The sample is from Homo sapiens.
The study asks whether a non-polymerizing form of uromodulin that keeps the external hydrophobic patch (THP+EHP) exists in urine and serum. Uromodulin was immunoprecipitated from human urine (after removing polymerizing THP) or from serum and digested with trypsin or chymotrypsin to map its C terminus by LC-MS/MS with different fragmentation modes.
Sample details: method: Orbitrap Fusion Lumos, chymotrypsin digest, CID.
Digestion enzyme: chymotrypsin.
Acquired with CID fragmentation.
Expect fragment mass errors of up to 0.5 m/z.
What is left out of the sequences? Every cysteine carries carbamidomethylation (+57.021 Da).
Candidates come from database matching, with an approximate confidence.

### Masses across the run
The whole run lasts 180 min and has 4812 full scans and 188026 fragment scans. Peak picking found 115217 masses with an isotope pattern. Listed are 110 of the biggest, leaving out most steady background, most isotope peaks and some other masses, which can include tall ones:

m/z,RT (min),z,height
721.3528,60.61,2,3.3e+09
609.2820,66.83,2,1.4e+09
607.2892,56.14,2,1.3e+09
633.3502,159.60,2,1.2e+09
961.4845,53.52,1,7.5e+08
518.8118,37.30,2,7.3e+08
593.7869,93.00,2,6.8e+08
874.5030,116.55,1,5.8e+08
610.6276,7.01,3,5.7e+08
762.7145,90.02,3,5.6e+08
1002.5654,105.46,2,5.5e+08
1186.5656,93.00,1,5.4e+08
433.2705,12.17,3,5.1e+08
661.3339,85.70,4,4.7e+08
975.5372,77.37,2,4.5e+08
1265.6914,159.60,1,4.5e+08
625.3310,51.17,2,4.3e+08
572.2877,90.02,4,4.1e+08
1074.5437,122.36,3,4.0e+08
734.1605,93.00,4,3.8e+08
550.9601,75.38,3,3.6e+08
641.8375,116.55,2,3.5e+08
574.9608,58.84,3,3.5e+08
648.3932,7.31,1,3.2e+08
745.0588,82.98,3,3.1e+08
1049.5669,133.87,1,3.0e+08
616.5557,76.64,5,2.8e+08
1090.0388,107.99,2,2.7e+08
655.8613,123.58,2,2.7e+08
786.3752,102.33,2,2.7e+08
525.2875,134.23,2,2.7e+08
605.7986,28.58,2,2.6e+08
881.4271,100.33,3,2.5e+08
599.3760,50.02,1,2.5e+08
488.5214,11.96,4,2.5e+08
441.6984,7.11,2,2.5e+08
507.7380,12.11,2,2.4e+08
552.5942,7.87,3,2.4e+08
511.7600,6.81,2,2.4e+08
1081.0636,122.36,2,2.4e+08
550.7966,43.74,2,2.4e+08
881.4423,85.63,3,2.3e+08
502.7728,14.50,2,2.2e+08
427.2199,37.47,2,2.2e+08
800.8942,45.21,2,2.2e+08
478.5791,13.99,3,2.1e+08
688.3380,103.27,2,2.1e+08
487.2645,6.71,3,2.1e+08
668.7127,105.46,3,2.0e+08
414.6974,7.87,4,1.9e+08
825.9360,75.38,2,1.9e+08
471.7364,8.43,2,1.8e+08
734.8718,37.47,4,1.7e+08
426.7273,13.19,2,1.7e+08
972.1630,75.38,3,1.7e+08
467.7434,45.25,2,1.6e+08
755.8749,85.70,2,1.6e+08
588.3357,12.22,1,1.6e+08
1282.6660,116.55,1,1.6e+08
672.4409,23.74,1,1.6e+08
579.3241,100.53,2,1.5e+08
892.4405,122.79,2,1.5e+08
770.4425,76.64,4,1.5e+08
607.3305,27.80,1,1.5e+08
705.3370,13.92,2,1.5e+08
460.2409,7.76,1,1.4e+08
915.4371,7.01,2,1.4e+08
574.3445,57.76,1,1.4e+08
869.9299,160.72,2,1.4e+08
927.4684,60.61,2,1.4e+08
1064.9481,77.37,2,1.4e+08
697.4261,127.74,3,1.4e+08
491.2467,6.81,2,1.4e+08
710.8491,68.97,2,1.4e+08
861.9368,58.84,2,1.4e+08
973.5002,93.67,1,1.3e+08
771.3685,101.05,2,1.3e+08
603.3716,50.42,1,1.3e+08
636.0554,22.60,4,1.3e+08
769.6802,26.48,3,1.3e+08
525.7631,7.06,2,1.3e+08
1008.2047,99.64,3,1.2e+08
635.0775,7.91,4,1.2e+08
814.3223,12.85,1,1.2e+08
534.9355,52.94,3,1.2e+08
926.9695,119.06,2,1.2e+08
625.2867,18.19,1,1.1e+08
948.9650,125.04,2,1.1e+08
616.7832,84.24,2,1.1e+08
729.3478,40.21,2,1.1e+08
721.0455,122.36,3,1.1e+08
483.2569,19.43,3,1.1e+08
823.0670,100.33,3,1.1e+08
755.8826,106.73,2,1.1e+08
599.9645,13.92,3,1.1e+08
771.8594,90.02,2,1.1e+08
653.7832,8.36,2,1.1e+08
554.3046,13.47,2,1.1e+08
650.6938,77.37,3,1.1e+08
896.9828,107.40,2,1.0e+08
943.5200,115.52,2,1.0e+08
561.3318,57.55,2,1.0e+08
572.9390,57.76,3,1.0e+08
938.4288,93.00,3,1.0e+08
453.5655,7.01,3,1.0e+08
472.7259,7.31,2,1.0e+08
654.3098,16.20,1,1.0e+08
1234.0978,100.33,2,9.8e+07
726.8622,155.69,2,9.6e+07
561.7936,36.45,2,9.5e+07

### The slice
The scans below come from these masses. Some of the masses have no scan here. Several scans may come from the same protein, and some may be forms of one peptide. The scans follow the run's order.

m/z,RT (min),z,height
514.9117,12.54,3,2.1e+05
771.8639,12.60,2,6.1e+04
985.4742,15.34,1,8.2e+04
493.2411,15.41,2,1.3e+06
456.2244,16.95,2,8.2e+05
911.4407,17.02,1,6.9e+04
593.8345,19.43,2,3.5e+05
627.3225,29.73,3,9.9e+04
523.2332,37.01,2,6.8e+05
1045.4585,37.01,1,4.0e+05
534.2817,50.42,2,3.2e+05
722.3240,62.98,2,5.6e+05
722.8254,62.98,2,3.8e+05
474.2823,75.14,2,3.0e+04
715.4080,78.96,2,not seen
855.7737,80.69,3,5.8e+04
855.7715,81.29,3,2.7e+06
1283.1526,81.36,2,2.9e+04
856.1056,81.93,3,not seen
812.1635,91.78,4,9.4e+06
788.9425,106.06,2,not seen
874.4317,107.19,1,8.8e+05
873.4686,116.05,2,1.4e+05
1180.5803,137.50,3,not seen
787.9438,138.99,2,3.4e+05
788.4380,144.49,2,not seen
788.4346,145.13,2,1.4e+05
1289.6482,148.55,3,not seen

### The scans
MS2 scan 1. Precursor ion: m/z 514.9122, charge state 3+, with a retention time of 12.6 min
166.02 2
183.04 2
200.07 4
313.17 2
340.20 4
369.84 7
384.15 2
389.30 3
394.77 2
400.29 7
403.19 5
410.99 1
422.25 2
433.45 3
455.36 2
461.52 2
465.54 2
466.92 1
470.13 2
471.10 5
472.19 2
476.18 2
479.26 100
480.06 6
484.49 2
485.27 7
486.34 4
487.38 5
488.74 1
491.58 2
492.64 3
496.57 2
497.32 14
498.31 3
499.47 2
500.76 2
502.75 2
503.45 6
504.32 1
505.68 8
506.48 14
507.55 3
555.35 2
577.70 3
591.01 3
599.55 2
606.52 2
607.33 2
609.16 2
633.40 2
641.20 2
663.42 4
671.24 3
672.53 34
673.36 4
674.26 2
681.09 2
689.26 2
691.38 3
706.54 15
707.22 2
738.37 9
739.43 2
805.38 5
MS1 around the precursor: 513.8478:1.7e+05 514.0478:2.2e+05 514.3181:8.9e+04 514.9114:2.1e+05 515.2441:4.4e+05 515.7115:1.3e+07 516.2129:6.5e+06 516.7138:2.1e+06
Peak assignments:
389.30 → y3
738.37 → y6
369.84 → y6(2+)
591.01 → y10(2+)
672.53 → y11(2+)
200.07 → b2
805.38 → b7
403.19 → b7(2+)
706.54 → b12(2+)
739.43 → y6 M+1
Putative peptide: AQYQKDAPDHQEL
Reliability: 0.99
Protein: Complement C3 (C3, P01024)

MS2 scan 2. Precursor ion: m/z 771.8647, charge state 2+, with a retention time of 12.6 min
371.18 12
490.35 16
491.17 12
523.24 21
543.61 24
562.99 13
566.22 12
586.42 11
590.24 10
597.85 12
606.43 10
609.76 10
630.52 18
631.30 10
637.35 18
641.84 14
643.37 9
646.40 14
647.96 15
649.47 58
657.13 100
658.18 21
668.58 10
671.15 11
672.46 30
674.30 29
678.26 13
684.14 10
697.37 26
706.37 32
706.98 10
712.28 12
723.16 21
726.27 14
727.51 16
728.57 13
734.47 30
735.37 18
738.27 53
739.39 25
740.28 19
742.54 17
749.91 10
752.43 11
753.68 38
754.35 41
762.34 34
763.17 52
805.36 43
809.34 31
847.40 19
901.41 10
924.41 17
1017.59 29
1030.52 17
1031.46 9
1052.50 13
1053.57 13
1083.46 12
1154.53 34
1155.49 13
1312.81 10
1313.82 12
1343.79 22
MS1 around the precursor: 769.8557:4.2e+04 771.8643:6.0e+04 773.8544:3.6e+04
Same neutral mass as scan 1, in a different charge state and at about the same time. Shared peaks include that scan's b7, y6 and y11(2+).
Peak assignments:
738.27 → y6
809.34 → y7
924.41 → y8
1052.50 → y9
1343.79 → y11
672.46 → y11(2+)
734.47 → b6
805.36 → b7
1017.59 → b9
1154.53 → b10
371.18 → y3-18
763.17 → parent-18(2+)
735.37 → b6 M+1
739.39 → y6 M+1
1155.49 → b10 M+1
Putative peptide: AQYQKDAPDHQEL
Reliability: 0.99
Protein: Complement C3 (C3, P01024)

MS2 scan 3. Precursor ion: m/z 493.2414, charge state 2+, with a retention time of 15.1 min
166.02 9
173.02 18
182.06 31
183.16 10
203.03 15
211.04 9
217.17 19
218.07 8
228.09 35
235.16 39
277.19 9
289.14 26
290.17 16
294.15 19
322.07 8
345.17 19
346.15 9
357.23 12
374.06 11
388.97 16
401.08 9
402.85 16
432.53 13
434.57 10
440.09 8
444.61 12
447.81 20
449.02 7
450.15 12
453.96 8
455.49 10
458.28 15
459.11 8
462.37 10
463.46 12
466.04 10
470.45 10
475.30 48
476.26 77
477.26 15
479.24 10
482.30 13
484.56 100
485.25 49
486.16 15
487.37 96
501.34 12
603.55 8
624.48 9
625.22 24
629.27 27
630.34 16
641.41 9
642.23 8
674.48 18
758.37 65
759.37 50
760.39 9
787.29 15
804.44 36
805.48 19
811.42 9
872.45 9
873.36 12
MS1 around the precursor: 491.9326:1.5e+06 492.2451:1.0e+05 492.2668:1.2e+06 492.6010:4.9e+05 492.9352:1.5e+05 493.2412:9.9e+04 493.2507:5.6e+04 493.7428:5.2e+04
Peak assignments:
182.06 → y1
345.17 → y2
501.34 → y3
629.27 → y4
758.37 → y5
872.45 → y6
228.09 → b2
357.23 → b3
485.25 → b4
641.41 → b5
804.44 → b6
211.04 → b2-17
484.56 → parent-18(2+)
486.16 → b4 M+1
805.48 → b6 M+1
Putative peptide: LNEQRYY
Reliability: 0.99
Protein: Complement C3 (C3, P01024)

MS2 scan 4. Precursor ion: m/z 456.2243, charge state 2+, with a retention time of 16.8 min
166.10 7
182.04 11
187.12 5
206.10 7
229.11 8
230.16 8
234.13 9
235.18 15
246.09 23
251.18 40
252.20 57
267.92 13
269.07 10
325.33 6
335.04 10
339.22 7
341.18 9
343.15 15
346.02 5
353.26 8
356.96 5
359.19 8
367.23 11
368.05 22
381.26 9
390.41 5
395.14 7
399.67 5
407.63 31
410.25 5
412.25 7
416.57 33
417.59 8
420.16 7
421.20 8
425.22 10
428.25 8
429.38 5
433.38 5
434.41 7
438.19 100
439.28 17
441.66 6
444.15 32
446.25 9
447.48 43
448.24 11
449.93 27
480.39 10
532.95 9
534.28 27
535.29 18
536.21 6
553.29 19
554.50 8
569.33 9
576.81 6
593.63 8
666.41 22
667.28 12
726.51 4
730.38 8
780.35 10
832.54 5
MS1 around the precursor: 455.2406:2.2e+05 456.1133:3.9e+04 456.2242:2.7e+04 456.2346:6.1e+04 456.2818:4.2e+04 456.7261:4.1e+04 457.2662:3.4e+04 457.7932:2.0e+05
Peak assignments:
182.04 → y1
269.07 → y2
425.22 → y3
553.29 → y4
666.41 → y5
780.35 → y6
246.09 → b2
359.19 → b3
730.38 → b6
229.11 → b2-17
341.18 → b3-18
447.48 → parent-18(2+)
667.28 → y5 M+1
Putative peptide: MNLQRSY
Reliability: 0.99
Protein: Complement C3 (C3, P01024)

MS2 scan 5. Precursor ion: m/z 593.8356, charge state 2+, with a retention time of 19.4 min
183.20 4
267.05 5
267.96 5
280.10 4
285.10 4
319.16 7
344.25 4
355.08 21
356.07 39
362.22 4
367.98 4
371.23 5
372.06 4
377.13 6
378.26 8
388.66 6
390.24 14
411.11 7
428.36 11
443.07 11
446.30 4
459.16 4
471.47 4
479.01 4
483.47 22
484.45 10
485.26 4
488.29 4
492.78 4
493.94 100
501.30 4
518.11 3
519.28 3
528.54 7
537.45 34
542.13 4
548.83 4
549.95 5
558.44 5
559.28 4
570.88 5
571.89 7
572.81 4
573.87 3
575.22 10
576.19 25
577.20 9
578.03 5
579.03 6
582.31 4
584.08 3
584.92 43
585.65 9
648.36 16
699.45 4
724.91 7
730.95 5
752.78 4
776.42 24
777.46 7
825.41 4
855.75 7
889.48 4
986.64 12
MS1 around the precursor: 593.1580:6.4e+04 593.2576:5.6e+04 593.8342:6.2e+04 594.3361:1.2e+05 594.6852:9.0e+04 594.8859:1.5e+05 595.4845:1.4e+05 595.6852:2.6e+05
Peak assignments:
488.29 → y4
648.36 → y5
776.42 → y6
889.48 → y7
986.64 → y8
493.94 → y8(2+)
537.45 → y9(2+)
699.45 → b6
428.36 → b7(2+)
183.20 → b2-18
280.10 → b3-18
584.92 → parent-18(2+)
777.46 → y6 M+1
Putative peptide: ISPIKCREAL
Reliability: 0.99
Protein: Complement C3 (C3, P01024)

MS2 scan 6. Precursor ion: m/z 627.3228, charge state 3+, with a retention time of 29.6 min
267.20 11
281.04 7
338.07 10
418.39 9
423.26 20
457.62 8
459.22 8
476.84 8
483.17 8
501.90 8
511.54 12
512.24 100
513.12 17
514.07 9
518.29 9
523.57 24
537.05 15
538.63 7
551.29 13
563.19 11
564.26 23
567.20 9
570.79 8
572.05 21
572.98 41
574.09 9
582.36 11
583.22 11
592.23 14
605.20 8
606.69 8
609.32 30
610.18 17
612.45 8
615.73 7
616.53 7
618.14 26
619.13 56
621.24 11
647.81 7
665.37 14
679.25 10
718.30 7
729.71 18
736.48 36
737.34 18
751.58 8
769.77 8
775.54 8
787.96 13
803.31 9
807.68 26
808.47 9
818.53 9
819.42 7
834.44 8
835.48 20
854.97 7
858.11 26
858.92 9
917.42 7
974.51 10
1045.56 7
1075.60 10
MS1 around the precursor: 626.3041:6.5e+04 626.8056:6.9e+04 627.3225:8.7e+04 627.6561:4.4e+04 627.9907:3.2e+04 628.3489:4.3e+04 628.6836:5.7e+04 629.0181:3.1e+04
Peak assignments:
267.20 → y2
423.26 → y3
551.29 → y4
679.25 → y5
736.48 → y6
835.48 → y7
418.39 → y7(2+)
769.77 → y14(2+)
917.42 → b9
1045.56 → b10
572.98 → b11(2+)
665.37 → b13(2+)
729.71 → b14(2+)
807.68 → b15(2+)
858.11 → b16(2+)
718.30 → y6-18
818.53 → b8 or y7-17
737.34 → y6 M+1
Putative peptide: TIKSGSDEVQVGQQRTF
Reliability: 0.99
Protein: Complement C3 (C3, P01024)

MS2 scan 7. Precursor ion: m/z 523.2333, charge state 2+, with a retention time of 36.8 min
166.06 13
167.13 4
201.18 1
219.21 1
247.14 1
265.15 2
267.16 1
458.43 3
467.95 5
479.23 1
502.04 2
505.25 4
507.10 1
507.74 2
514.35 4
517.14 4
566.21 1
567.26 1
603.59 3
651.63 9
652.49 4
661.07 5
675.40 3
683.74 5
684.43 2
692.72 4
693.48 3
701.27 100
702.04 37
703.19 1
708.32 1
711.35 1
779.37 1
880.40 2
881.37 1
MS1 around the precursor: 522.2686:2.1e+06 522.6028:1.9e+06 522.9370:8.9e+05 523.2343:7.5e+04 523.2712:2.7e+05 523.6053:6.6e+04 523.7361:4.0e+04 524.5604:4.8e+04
Peak assignments:
166.06 → y1
267.16 → y2
479.23 → b6
708.32 → b8
779.37 → b9
880.40 → b10
514.35 → parent-18(2+)
881.37 → b10 M+1
Putative peptide: GGGYGSTQATF
Reliability: 0.90
Protein: Complement C3 (C3, P01024)

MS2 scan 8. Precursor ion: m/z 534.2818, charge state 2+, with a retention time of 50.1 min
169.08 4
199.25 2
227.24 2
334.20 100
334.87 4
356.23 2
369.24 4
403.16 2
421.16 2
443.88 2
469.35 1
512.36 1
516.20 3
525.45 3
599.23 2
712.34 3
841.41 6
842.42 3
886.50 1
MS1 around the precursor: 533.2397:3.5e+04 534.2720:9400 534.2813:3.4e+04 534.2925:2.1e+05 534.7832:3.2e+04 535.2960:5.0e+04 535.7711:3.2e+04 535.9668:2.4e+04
Peak assignments:
599.23 → y4
841.41 → y6
227.24 → b2
356.23 → b3
469.35 → b4
886.50 → b7
199.25 → a2
525.45 → parent-18(2+)
842.42 → y6 M+1
Putative peptide: ILEICTRY
Reliability: 0.90
Protein: Complement C3 (C3, P01024)

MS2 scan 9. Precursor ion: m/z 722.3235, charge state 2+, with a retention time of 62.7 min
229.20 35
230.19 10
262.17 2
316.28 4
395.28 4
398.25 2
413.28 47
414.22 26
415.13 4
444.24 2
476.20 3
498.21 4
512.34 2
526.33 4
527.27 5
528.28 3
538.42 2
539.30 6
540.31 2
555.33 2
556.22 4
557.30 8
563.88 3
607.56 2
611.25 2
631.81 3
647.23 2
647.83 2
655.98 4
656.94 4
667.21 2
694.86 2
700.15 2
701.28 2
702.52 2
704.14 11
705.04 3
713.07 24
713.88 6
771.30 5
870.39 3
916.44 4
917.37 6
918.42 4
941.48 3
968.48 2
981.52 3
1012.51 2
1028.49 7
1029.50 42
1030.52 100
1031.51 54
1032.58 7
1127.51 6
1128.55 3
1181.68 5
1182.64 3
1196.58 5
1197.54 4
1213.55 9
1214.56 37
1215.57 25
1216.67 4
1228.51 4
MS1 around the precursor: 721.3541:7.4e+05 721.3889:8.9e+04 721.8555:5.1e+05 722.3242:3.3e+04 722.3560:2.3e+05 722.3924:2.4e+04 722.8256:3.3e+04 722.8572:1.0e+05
Peak assignments:
229.20 → y2
316.28 → y3
413.28 → y4
528.28 → y5
1030.52 → y10
414.22 → b4
916.44 → b9
1128.55 → b11
1215.57 → b12
395.28 → y4-18
1012.51 → y10-18
713.07 → parent-18(2+)
415.13 → b4 M+1
1216.67 → b12 M+1
Putative peptide: EGQVSGM[+15.9949]PNDPSPL
Reliability: 0.90
Protein: ALK tyrosine kinase receptor (ALK, Q9UM73)

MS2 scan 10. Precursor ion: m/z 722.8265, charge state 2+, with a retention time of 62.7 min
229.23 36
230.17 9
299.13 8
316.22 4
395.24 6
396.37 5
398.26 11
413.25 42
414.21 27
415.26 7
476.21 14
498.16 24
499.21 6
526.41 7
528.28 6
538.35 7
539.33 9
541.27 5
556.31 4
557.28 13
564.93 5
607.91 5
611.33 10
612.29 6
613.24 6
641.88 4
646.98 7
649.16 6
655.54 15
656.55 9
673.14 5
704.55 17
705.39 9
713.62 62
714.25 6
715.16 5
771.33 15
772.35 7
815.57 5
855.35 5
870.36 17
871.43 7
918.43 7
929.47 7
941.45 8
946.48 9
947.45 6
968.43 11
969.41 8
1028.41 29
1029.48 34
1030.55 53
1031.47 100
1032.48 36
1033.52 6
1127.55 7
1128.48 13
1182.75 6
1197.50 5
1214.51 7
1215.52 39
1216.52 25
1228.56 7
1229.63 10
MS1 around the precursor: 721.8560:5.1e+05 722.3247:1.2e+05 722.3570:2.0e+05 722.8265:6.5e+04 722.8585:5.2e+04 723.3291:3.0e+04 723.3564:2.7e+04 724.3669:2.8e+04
Peak assignments:
229.23 → y2
316.22 → y3
413.25 → y4
528.28 → y5
1030.55 → y10
414.21 → b4
1031.47 → b10
1128.48 → b11
1215.52 → b12
395.24 → y4-18
541.27 → b6-17
1197.50 → b12-18
713.62 → parent-18(2+)
415.26 → b4 M+1
1032.48 → b10 M+1
1216.52 → b12 M+1
Putative peptide: EGQVSGM[+15.9949]PNDPSPL with an M+1 precursor
Reliability: 0.99
Protein: ALK tyrosine kinase receptor (ALK, Q9UM73)

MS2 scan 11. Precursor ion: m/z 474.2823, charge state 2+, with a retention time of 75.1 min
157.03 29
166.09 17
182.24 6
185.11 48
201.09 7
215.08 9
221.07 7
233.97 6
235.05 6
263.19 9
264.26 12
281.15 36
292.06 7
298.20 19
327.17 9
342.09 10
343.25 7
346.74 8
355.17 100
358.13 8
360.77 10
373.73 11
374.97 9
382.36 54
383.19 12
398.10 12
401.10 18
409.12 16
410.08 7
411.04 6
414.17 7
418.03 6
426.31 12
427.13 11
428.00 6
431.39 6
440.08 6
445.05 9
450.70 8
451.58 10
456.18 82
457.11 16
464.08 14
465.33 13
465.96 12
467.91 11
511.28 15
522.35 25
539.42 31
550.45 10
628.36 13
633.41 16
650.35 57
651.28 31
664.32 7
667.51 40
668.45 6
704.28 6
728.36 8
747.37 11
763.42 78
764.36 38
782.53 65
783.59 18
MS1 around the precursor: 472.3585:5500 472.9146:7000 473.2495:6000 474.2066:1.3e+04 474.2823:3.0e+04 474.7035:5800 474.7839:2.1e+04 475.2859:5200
Peak assignments:
166.09 → y1
281.15 → y2
409.12 → y3
650.35 → y5
763.42 → y6
382.36 → y6(2+)
185.11 → b2
298.20 → b3
426.31 → b4
539.42 → b5
667.51 → b6
782.53 → b7
522.35 → y4 or b5-17
465.33 → parent-18(2+)
651.28 → y5 M+1
668.45 → b6 M+1
764.36 → y6 M+1
783.59 → b7 M+1
Putative peptide: ALLQLKDF
Reliability: 0.99
Protein: Complement C3 (C3, P01024)

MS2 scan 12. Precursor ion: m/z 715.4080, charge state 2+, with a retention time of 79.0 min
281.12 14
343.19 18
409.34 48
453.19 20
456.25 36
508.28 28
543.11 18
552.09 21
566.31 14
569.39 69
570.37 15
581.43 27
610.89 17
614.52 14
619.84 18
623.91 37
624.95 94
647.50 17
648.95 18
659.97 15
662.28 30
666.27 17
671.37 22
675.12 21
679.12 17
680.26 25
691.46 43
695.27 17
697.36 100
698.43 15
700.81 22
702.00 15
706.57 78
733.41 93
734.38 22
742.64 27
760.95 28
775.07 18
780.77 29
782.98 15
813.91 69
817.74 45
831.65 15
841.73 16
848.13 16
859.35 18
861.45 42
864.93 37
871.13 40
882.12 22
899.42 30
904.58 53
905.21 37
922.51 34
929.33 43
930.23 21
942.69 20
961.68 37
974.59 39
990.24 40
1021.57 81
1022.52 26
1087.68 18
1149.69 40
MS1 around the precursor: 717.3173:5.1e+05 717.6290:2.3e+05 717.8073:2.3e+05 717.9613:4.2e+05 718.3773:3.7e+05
Peak assignments:
281.12 → y2
409.34 → y3
508.28 → y4
733.41 → y7
861.45 → y8
974.59 → y9
1087.68 → y10
343.19 → b3
456.25 → b4
569.39 → b5
697.36 → b6
922.51 → b9
1021.57 → b10
1149.69 → b11
624.95 → b12(2+)
706.57 → parent-18(2+)
570.37 → b5 M+1
698.43 → b6 M+1
734.38 → y7 M+1
1022.52 → b10 M+1
Putative peptide: NVELIQPGAVKVY
Reliability: 0.99
Protein: Complement C3 (C3, P01024)

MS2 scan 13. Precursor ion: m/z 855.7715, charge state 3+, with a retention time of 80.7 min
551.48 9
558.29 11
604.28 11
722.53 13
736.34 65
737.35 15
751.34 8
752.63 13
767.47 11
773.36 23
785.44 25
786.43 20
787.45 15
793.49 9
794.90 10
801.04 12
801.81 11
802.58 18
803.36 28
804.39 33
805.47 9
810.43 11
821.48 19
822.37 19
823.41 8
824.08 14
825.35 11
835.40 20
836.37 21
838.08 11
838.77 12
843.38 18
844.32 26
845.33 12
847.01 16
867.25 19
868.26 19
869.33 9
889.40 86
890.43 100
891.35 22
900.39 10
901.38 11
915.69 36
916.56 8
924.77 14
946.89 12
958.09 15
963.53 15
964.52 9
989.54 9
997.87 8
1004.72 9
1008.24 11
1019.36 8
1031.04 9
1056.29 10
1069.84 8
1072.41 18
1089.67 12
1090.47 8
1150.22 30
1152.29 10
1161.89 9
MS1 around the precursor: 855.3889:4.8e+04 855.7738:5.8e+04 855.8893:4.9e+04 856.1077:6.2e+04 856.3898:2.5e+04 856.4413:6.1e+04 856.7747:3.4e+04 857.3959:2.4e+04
Relative to scan 6, the neutral mass is about 685.35 Da heavier. Recurring here: that scan's y6 and y7. Moved by the same mass, divided by the ion's charge: scan 6's b11(2+) to 915.69 (b17(2+) here), b13(2+) to 1008.24 (b19(2+) here), b15(2+) to 1150.22 (b21(2+) here).
Peak assignments:
736.34 → y6
835.40 → y7
963.53 → y8
890.43 → y16(2+)
1004.72 → y18(2+)
558.29 → b5
900.39 → b8
752.63 → b14(2+)
915.69 → b17(2+)
1008.24 → b19(2+)
1150.22 → b21(2+)
737.35 → y6 M+1
964.52 → y8 M+1
Putative peptide: IMAIEQTIKSGSDEVQVGQQRTF
Reliability: 0.90
Protein: Complement C3 (C3, P01024)

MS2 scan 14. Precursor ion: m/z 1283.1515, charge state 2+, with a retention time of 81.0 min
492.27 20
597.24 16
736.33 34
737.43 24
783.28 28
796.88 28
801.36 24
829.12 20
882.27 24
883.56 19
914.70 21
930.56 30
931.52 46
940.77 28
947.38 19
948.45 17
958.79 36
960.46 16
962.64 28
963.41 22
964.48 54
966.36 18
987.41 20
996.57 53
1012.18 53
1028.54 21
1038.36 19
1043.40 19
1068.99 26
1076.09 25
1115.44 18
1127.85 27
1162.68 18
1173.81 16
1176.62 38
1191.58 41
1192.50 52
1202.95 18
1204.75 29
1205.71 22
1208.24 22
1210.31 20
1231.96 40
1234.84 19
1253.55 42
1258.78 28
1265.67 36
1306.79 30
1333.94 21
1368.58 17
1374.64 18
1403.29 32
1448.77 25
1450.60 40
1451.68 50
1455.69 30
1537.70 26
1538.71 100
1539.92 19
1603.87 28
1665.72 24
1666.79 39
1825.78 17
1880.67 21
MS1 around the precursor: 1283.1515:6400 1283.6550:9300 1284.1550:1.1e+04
Peak assignments:
736.33 → y6
1191.58 → y10
1306.79 → y11
1450.60 → y13
1537.70 → y14
1665.72 → y15
940.77 → y17(2+)
1068.99 → y19(2+)
1028.54 → b9
1115.44 → b10
1374.64 → b13
882.27 → b8-18
883.56 → b8-17
Putative peptide: IMAIEQTIKSGSDEVQVGQQRTF
Reliability: 0.90
Protein: Complement C3 (C3, P01024)

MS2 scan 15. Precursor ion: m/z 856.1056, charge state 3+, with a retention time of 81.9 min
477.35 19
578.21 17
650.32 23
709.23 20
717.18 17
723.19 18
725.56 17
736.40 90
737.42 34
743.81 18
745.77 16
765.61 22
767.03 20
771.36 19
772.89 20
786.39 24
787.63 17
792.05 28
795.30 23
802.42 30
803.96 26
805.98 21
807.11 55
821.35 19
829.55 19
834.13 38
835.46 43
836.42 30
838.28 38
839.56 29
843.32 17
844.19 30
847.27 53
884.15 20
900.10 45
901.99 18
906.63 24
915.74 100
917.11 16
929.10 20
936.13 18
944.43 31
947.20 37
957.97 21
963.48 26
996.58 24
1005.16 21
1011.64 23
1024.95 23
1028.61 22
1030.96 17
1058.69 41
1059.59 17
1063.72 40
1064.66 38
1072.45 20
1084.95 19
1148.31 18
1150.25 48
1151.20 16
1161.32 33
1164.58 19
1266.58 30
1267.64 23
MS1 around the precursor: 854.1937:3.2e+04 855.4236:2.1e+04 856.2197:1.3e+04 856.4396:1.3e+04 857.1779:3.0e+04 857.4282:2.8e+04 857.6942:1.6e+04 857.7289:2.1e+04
Peak assignments:
736.40 → y6
835.46 → y7
963.48 → y8
1161.32 → y21(2+)
1028.61 → b9
915.74 → b17(2+)
944.43 → b18(2+)
1150.25 → b21(2+)
1011.64 → b9-17
906.63 → b17-18(2+)
737.42 → y6 M+1
Putative peptide: IMAIEQTIKSGSDEVQVGQQRTF with an M+1 precursor
Reliability: 0.70
Lower-ranked matches: IMAIEQTIKSGSDEVQ[+0.9840]VGQQRTF (confidence 0.05)
Protein: Complement C3 (C3, P01024), if the peptide is right

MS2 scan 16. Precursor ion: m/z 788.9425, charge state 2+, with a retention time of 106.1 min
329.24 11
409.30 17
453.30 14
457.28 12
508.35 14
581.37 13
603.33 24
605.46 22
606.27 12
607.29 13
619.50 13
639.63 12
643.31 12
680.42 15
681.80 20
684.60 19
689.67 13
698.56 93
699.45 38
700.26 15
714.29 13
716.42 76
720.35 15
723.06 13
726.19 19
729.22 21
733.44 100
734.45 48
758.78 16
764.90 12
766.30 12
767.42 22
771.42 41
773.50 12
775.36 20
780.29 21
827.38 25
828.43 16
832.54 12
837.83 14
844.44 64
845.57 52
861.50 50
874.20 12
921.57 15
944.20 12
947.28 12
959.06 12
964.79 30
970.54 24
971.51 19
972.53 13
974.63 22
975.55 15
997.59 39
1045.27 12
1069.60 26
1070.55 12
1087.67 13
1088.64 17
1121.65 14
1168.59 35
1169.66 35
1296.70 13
Relative to scan 12, the neutral mass is about 147.07 Da heavier. Shared peaks include that scan's y3, y4, y7, y8, y9 and y10. Moved by the same mass: scan 12's b4 to 603.33 (b5 here), b5 to 716.42 (b6 here), b6 to 844.44 (b7 here), b9 to 1069.60 (b10 here), b10 to 1168.59 (b11 here).
Peak assignments:
409.30 → y3
508.35 → y4
733.44 → y7
861.50 → y8
974.63 → y9
1087.67 → y10
603.33 → b5
716.42 → b6
844.44 → b7
1069.60 → b10
1168.59 → b11
1296.70 → b12
698.56 → b13(2+)
827.38 → b7-17
970.54 → a9
734.45 → y7 M+1
828.43 → b7-17 M+1
975.55 → y9 M+1
1070.55 → b10 M+1
Putative peptide: FNVELIQPGAVKVY
Reliability: 0.99
Protein: Complement C3 (C3, P01024)

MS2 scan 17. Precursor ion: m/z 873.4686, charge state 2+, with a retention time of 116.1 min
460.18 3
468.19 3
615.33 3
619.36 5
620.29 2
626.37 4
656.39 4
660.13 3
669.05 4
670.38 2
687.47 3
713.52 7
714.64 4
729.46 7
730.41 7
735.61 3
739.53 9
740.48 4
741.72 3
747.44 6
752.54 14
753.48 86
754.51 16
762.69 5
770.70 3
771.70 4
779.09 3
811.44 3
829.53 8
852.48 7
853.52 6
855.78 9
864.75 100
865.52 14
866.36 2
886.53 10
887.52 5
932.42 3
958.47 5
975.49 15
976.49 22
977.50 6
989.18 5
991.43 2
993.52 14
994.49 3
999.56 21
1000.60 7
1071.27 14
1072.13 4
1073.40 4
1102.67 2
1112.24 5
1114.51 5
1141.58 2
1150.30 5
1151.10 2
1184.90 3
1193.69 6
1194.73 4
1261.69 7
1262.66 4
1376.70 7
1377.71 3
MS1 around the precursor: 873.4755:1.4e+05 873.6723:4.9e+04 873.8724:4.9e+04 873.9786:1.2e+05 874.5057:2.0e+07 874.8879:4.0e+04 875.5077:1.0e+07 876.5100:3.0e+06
Peak assignments:
460.18 → y3
656.39 → y5
753.48 → y6
852.48 → y7
999.56 → y8
1261.69 → y10
1376.70 → y11
747.44 → b6
993.52 → b8
468.19 → b4-17
615.33 → b5-17
729.46 → b6-18
975.49 → b8-18
976.49 → b8-17
864.75 → parent-18(2+)
754.51 → y6 M+1
977.50 → b8-17 M+1
994.49 → b8 M+1
1000.60 → y8 M+1
1262.66 → y10 M+1
1377.71 → y11 M+1
Putative peptide: QLKDFDFVPPVVRW
Reliability: 0.90
Protein: Complement C3 (C3, P01024)

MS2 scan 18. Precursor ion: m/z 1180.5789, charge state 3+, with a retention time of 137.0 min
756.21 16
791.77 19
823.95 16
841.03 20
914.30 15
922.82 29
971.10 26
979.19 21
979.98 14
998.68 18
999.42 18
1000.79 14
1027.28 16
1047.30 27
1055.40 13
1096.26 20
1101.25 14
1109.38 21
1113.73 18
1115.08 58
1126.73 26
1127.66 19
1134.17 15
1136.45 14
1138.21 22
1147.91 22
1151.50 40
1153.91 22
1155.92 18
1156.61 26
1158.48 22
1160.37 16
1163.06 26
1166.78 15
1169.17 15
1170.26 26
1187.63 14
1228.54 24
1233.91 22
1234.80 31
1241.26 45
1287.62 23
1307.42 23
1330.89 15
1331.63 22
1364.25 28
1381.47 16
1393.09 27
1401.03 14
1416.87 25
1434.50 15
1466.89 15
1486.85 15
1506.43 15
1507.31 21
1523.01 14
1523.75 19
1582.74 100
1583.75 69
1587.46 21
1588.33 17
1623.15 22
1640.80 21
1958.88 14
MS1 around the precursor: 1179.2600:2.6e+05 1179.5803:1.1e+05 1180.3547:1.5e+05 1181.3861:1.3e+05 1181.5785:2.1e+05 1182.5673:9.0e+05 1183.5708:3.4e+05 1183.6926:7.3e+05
Peak assignments:
756.21 → y6
999.42 → y9
1228.54 → y11
1582.74 → y15
998.68 → y19(2+)
1158.48 → b10
1287.62 → b11
1156.61 → b21(2+)
1523.01 → b28(2+)
1587.46 → b29(2+)
1583.75 → y15 M+1
Putative peptide: ISLQEAKDICEEQVNSLPGSITKAGDFLEANY
Reliability: 0.90
Protein: Complement C3 (C3, P01024)

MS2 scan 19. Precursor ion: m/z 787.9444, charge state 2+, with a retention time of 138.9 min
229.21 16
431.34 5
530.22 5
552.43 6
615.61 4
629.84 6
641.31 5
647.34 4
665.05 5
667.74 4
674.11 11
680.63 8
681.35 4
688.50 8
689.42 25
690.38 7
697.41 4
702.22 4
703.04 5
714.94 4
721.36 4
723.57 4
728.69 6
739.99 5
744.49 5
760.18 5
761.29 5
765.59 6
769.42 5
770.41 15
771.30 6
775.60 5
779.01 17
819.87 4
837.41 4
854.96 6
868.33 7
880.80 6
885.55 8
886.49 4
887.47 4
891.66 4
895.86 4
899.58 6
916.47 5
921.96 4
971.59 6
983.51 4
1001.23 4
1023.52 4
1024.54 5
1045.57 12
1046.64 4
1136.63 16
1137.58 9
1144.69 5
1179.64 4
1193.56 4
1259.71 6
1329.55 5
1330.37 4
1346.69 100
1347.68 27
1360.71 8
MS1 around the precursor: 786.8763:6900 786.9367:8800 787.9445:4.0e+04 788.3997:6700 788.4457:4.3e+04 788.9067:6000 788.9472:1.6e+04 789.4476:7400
Peak assignments:
229.21 → y2
552.43 → y5
689.42 → y6
916.47 → y8
1045.57 → y9
1144.69 → y10
1259.71 → y11
1360.71 → y12
680.63 → y12(2+)
431.34 → b4
530.22 → b5
886.49 → b8
1023.52 → b9
1136.63 → b10
1346.69 → b12
674.11 → b12(2+)
899.58 → y8-17
641.31 → b6-18
868.33 → b8-18
779.01 → parent-18(2+)
690.38 → y6 M+1
1046.64 → y9 M+1
1137.58 → b10 M+1
1347.68 → b12 M+1
Putative peptide: TLTDVENLHLPLPL
Reliability: 0.99
Protein: Beta-casein (CSN2, P02666, Bos taurus), a common contaminant

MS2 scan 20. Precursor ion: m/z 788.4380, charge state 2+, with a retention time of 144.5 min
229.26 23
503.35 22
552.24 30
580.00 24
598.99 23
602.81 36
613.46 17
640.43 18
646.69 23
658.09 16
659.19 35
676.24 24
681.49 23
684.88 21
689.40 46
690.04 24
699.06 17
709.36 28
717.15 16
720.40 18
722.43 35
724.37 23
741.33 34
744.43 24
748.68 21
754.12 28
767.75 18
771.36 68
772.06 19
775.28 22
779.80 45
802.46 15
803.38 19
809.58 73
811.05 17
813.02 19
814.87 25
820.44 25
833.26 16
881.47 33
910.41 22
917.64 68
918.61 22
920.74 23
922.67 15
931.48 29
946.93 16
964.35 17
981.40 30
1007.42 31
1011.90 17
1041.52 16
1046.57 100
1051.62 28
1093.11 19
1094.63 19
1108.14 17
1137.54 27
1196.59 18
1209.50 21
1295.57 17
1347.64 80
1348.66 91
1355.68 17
Compared with scan 19, this peptide measures about 0.99 Da heavier. The peaks in common include scan 19's y2, y5 and y6.
Peak assignments:
229.26 → y2
552.24 → y5
689.40 → y6
802.46 → y7
917.64 → y8
1046.57 → y9
681.49 → y12(2+)
659.19 → b6
1137.54 → b10
1347.64 → b12
1007.42 → b9-17
779.80 → parent-18(2+)
918.61 → y8 M+1
Putative peptide: TLTDVEN[+0.9840]LHLPLPL
Reliability: 0.95
Protein: Beta-casein (CSN2, P02666, Bos taurus), a common contaminant

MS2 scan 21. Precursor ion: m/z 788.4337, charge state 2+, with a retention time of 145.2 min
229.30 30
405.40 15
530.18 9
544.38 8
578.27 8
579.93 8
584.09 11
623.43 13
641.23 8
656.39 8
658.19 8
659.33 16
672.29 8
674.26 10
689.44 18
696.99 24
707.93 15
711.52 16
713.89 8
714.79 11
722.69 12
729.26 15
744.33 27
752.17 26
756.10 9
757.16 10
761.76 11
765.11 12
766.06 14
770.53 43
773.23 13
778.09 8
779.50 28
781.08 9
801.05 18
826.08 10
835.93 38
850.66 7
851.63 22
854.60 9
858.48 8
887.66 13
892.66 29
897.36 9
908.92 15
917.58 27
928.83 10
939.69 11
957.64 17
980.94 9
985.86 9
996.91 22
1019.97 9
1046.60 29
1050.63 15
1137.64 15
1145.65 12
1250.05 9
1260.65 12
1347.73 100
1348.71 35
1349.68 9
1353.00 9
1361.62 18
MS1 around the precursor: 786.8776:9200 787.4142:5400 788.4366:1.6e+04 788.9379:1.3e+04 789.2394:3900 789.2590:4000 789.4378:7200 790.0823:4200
The same precursor as scan 20. The peaks in common include scan 20's b6, b10, b12, y2, y6, y8 and y9.
Peak assignments:
229.30 → y2
689.44 → y6
917.58 → y8
1046.60 → y9
1145.65 → y10
1260.65 → y11
1361.62 → y12
530.18 → b5
659.33 → b6
1137.64 → b10
1347.73 → b12
641.23 → b6-18
779.50 → parent-18(2+)
1348.71 → b12 M+1
Putative peptide: TLTDVEN[+0.9840]LHLPLPL
Reliability: 0.95
Protein: Beta-casein (CSN2, P02666, Bos taurus), a common contaminant

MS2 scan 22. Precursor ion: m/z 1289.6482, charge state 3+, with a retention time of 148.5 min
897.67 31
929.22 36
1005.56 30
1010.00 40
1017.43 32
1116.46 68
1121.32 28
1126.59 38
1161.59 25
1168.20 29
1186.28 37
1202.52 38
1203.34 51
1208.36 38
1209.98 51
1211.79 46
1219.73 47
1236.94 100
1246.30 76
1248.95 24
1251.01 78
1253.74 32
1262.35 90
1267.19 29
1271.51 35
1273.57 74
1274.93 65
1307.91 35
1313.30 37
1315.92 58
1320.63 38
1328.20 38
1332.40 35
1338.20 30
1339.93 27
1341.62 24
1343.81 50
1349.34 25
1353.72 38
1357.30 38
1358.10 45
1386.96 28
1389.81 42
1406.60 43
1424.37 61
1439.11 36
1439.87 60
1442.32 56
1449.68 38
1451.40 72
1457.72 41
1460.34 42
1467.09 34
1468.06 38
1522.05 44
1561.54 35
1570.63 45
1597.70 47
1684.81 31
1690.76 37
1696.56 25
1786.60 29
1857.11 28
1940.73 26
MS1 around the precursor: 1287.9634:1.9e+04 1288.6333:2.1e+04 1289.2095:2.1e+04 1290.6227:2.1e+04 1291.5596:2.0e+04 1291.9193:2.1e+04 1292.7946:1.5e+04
Peak assignments:
1236.94 → y24(2+)
1406.60 → y28(2+)
1442.32 → y29(2+)
1857.11 → b21
929.22 → b21(2+)
1457.72 → b31(2+)
1522.05 → b32(2+)
1570.63 → b33(2+)
1684.81 → b35(2+) or b19-18
Putative peptide: TSVSPTQ[+0.9840]GAGPAGVSPPPLPGAGTQ[+0.9840]HHPSKLQPDLSHSGL
Reliability: 0.20
Lower-ranked matches: TSVSPTQ[+0.9840]GAGPAGVSPPPLPGAGTQHHPSKLQ[+0.9840]PDLSHSGL (confidence 0.10)
The site of the modification is ambiguous.
Protein: Trinucleotide repeat-containing gene 6C protein (TNRC6C, Q9HCJ0), if the peptide is right

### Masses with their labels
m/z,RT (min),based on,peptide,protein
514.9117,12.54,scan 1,AQYQKDAPDHQEL,C3
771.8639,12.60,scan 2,AQYQKDAPDHQEL,C3
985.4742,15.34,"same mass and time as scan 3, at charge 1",LNEQRYY,C3
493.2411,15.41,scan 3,LNEQRYY,C3
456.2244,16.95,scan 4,MNLQRSY,C3
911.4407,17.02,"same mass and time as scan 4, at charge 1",MNLQRSY,C3
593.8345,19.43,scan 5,ISPIKCREAL,C3
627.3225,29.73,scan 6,TIKSGSDEVQVGQQRTF,C3
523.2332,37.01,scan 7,GGGYGSTQATF,C3
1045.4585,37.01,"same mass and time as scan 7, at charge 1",GGGYGSTQATF,C3
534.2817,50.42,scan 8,ILEICTRY,C3
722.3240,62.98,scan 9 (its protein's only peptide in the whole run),EGQVSGM[+15.9949]PNDPSPL,ALK (rests on one peptide)
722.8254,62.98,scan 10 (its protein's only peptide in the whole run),EGQVSGM[+15.9949]PNDPSPL with an M+1 precursor,ALK (rests on one peptide)
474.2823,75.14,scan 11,ALLQLKDF,C3
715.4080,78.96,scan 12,NVELIQPGAVKVY,C3
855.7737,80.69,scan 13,IMAIEQTIKSGSDEVQVGQQRTF,C3
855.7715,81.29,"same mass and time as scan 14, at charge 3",IMAIEQTIKSGSDEVQVGQQRTF,C3
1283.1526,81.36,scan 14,IMAIEQTIKSGSDEVQVGQQRTF,C3
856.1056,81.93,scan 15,IMAIEQTIKSGSDEVQVGQQRTF with an M+1 precursor (uncertain),"C3, if the peptide is right"
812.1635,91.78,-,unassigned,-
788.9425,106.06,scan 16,FNVELIQPGAVKVY,C3
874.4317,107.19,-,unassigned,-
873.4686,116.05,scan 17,QLKDFDFVPPVVRW,C3
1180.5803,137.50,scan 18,ISLQEAKDICEEQVNSLPGSITKAGDFLEANY,C3
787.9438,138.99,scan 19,TLTDVENLHLPLPL,"CSN2 of Bos taurus, a contaminant"
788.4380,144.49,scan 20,TLTDVEN[+0.9840]LHLPLPL,"CSN2 of Bos taurus, a contaminant"
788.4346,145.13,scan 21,TLTDVEN[+0.9840]LHLPLPL,"CSN2 of Bos taurus, a contaminant"
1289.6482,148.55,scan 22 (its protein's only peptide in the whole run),TSVSPTQ[+0.9840]GAGPAGVSPPPLPGAGTQ[+0.9840]HHPSKLQPDLSHSGL (only a guess),"TNRC6C, if the peptide is right (rests on one peptide)"

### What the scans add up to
- Scans 1, 2, 3, 4, 5, 6, 7, 8, 11, 12, 13, 14, 16, 17 and 18: 13 peptides of Complement C3 (C3, P01024). These scans cover residues 1149-1187, 1239-1273, 1280-1292, 1385-1392, 1467-1480 and 1562-1594 of its 1663 residues. Scan 15 may belong here too.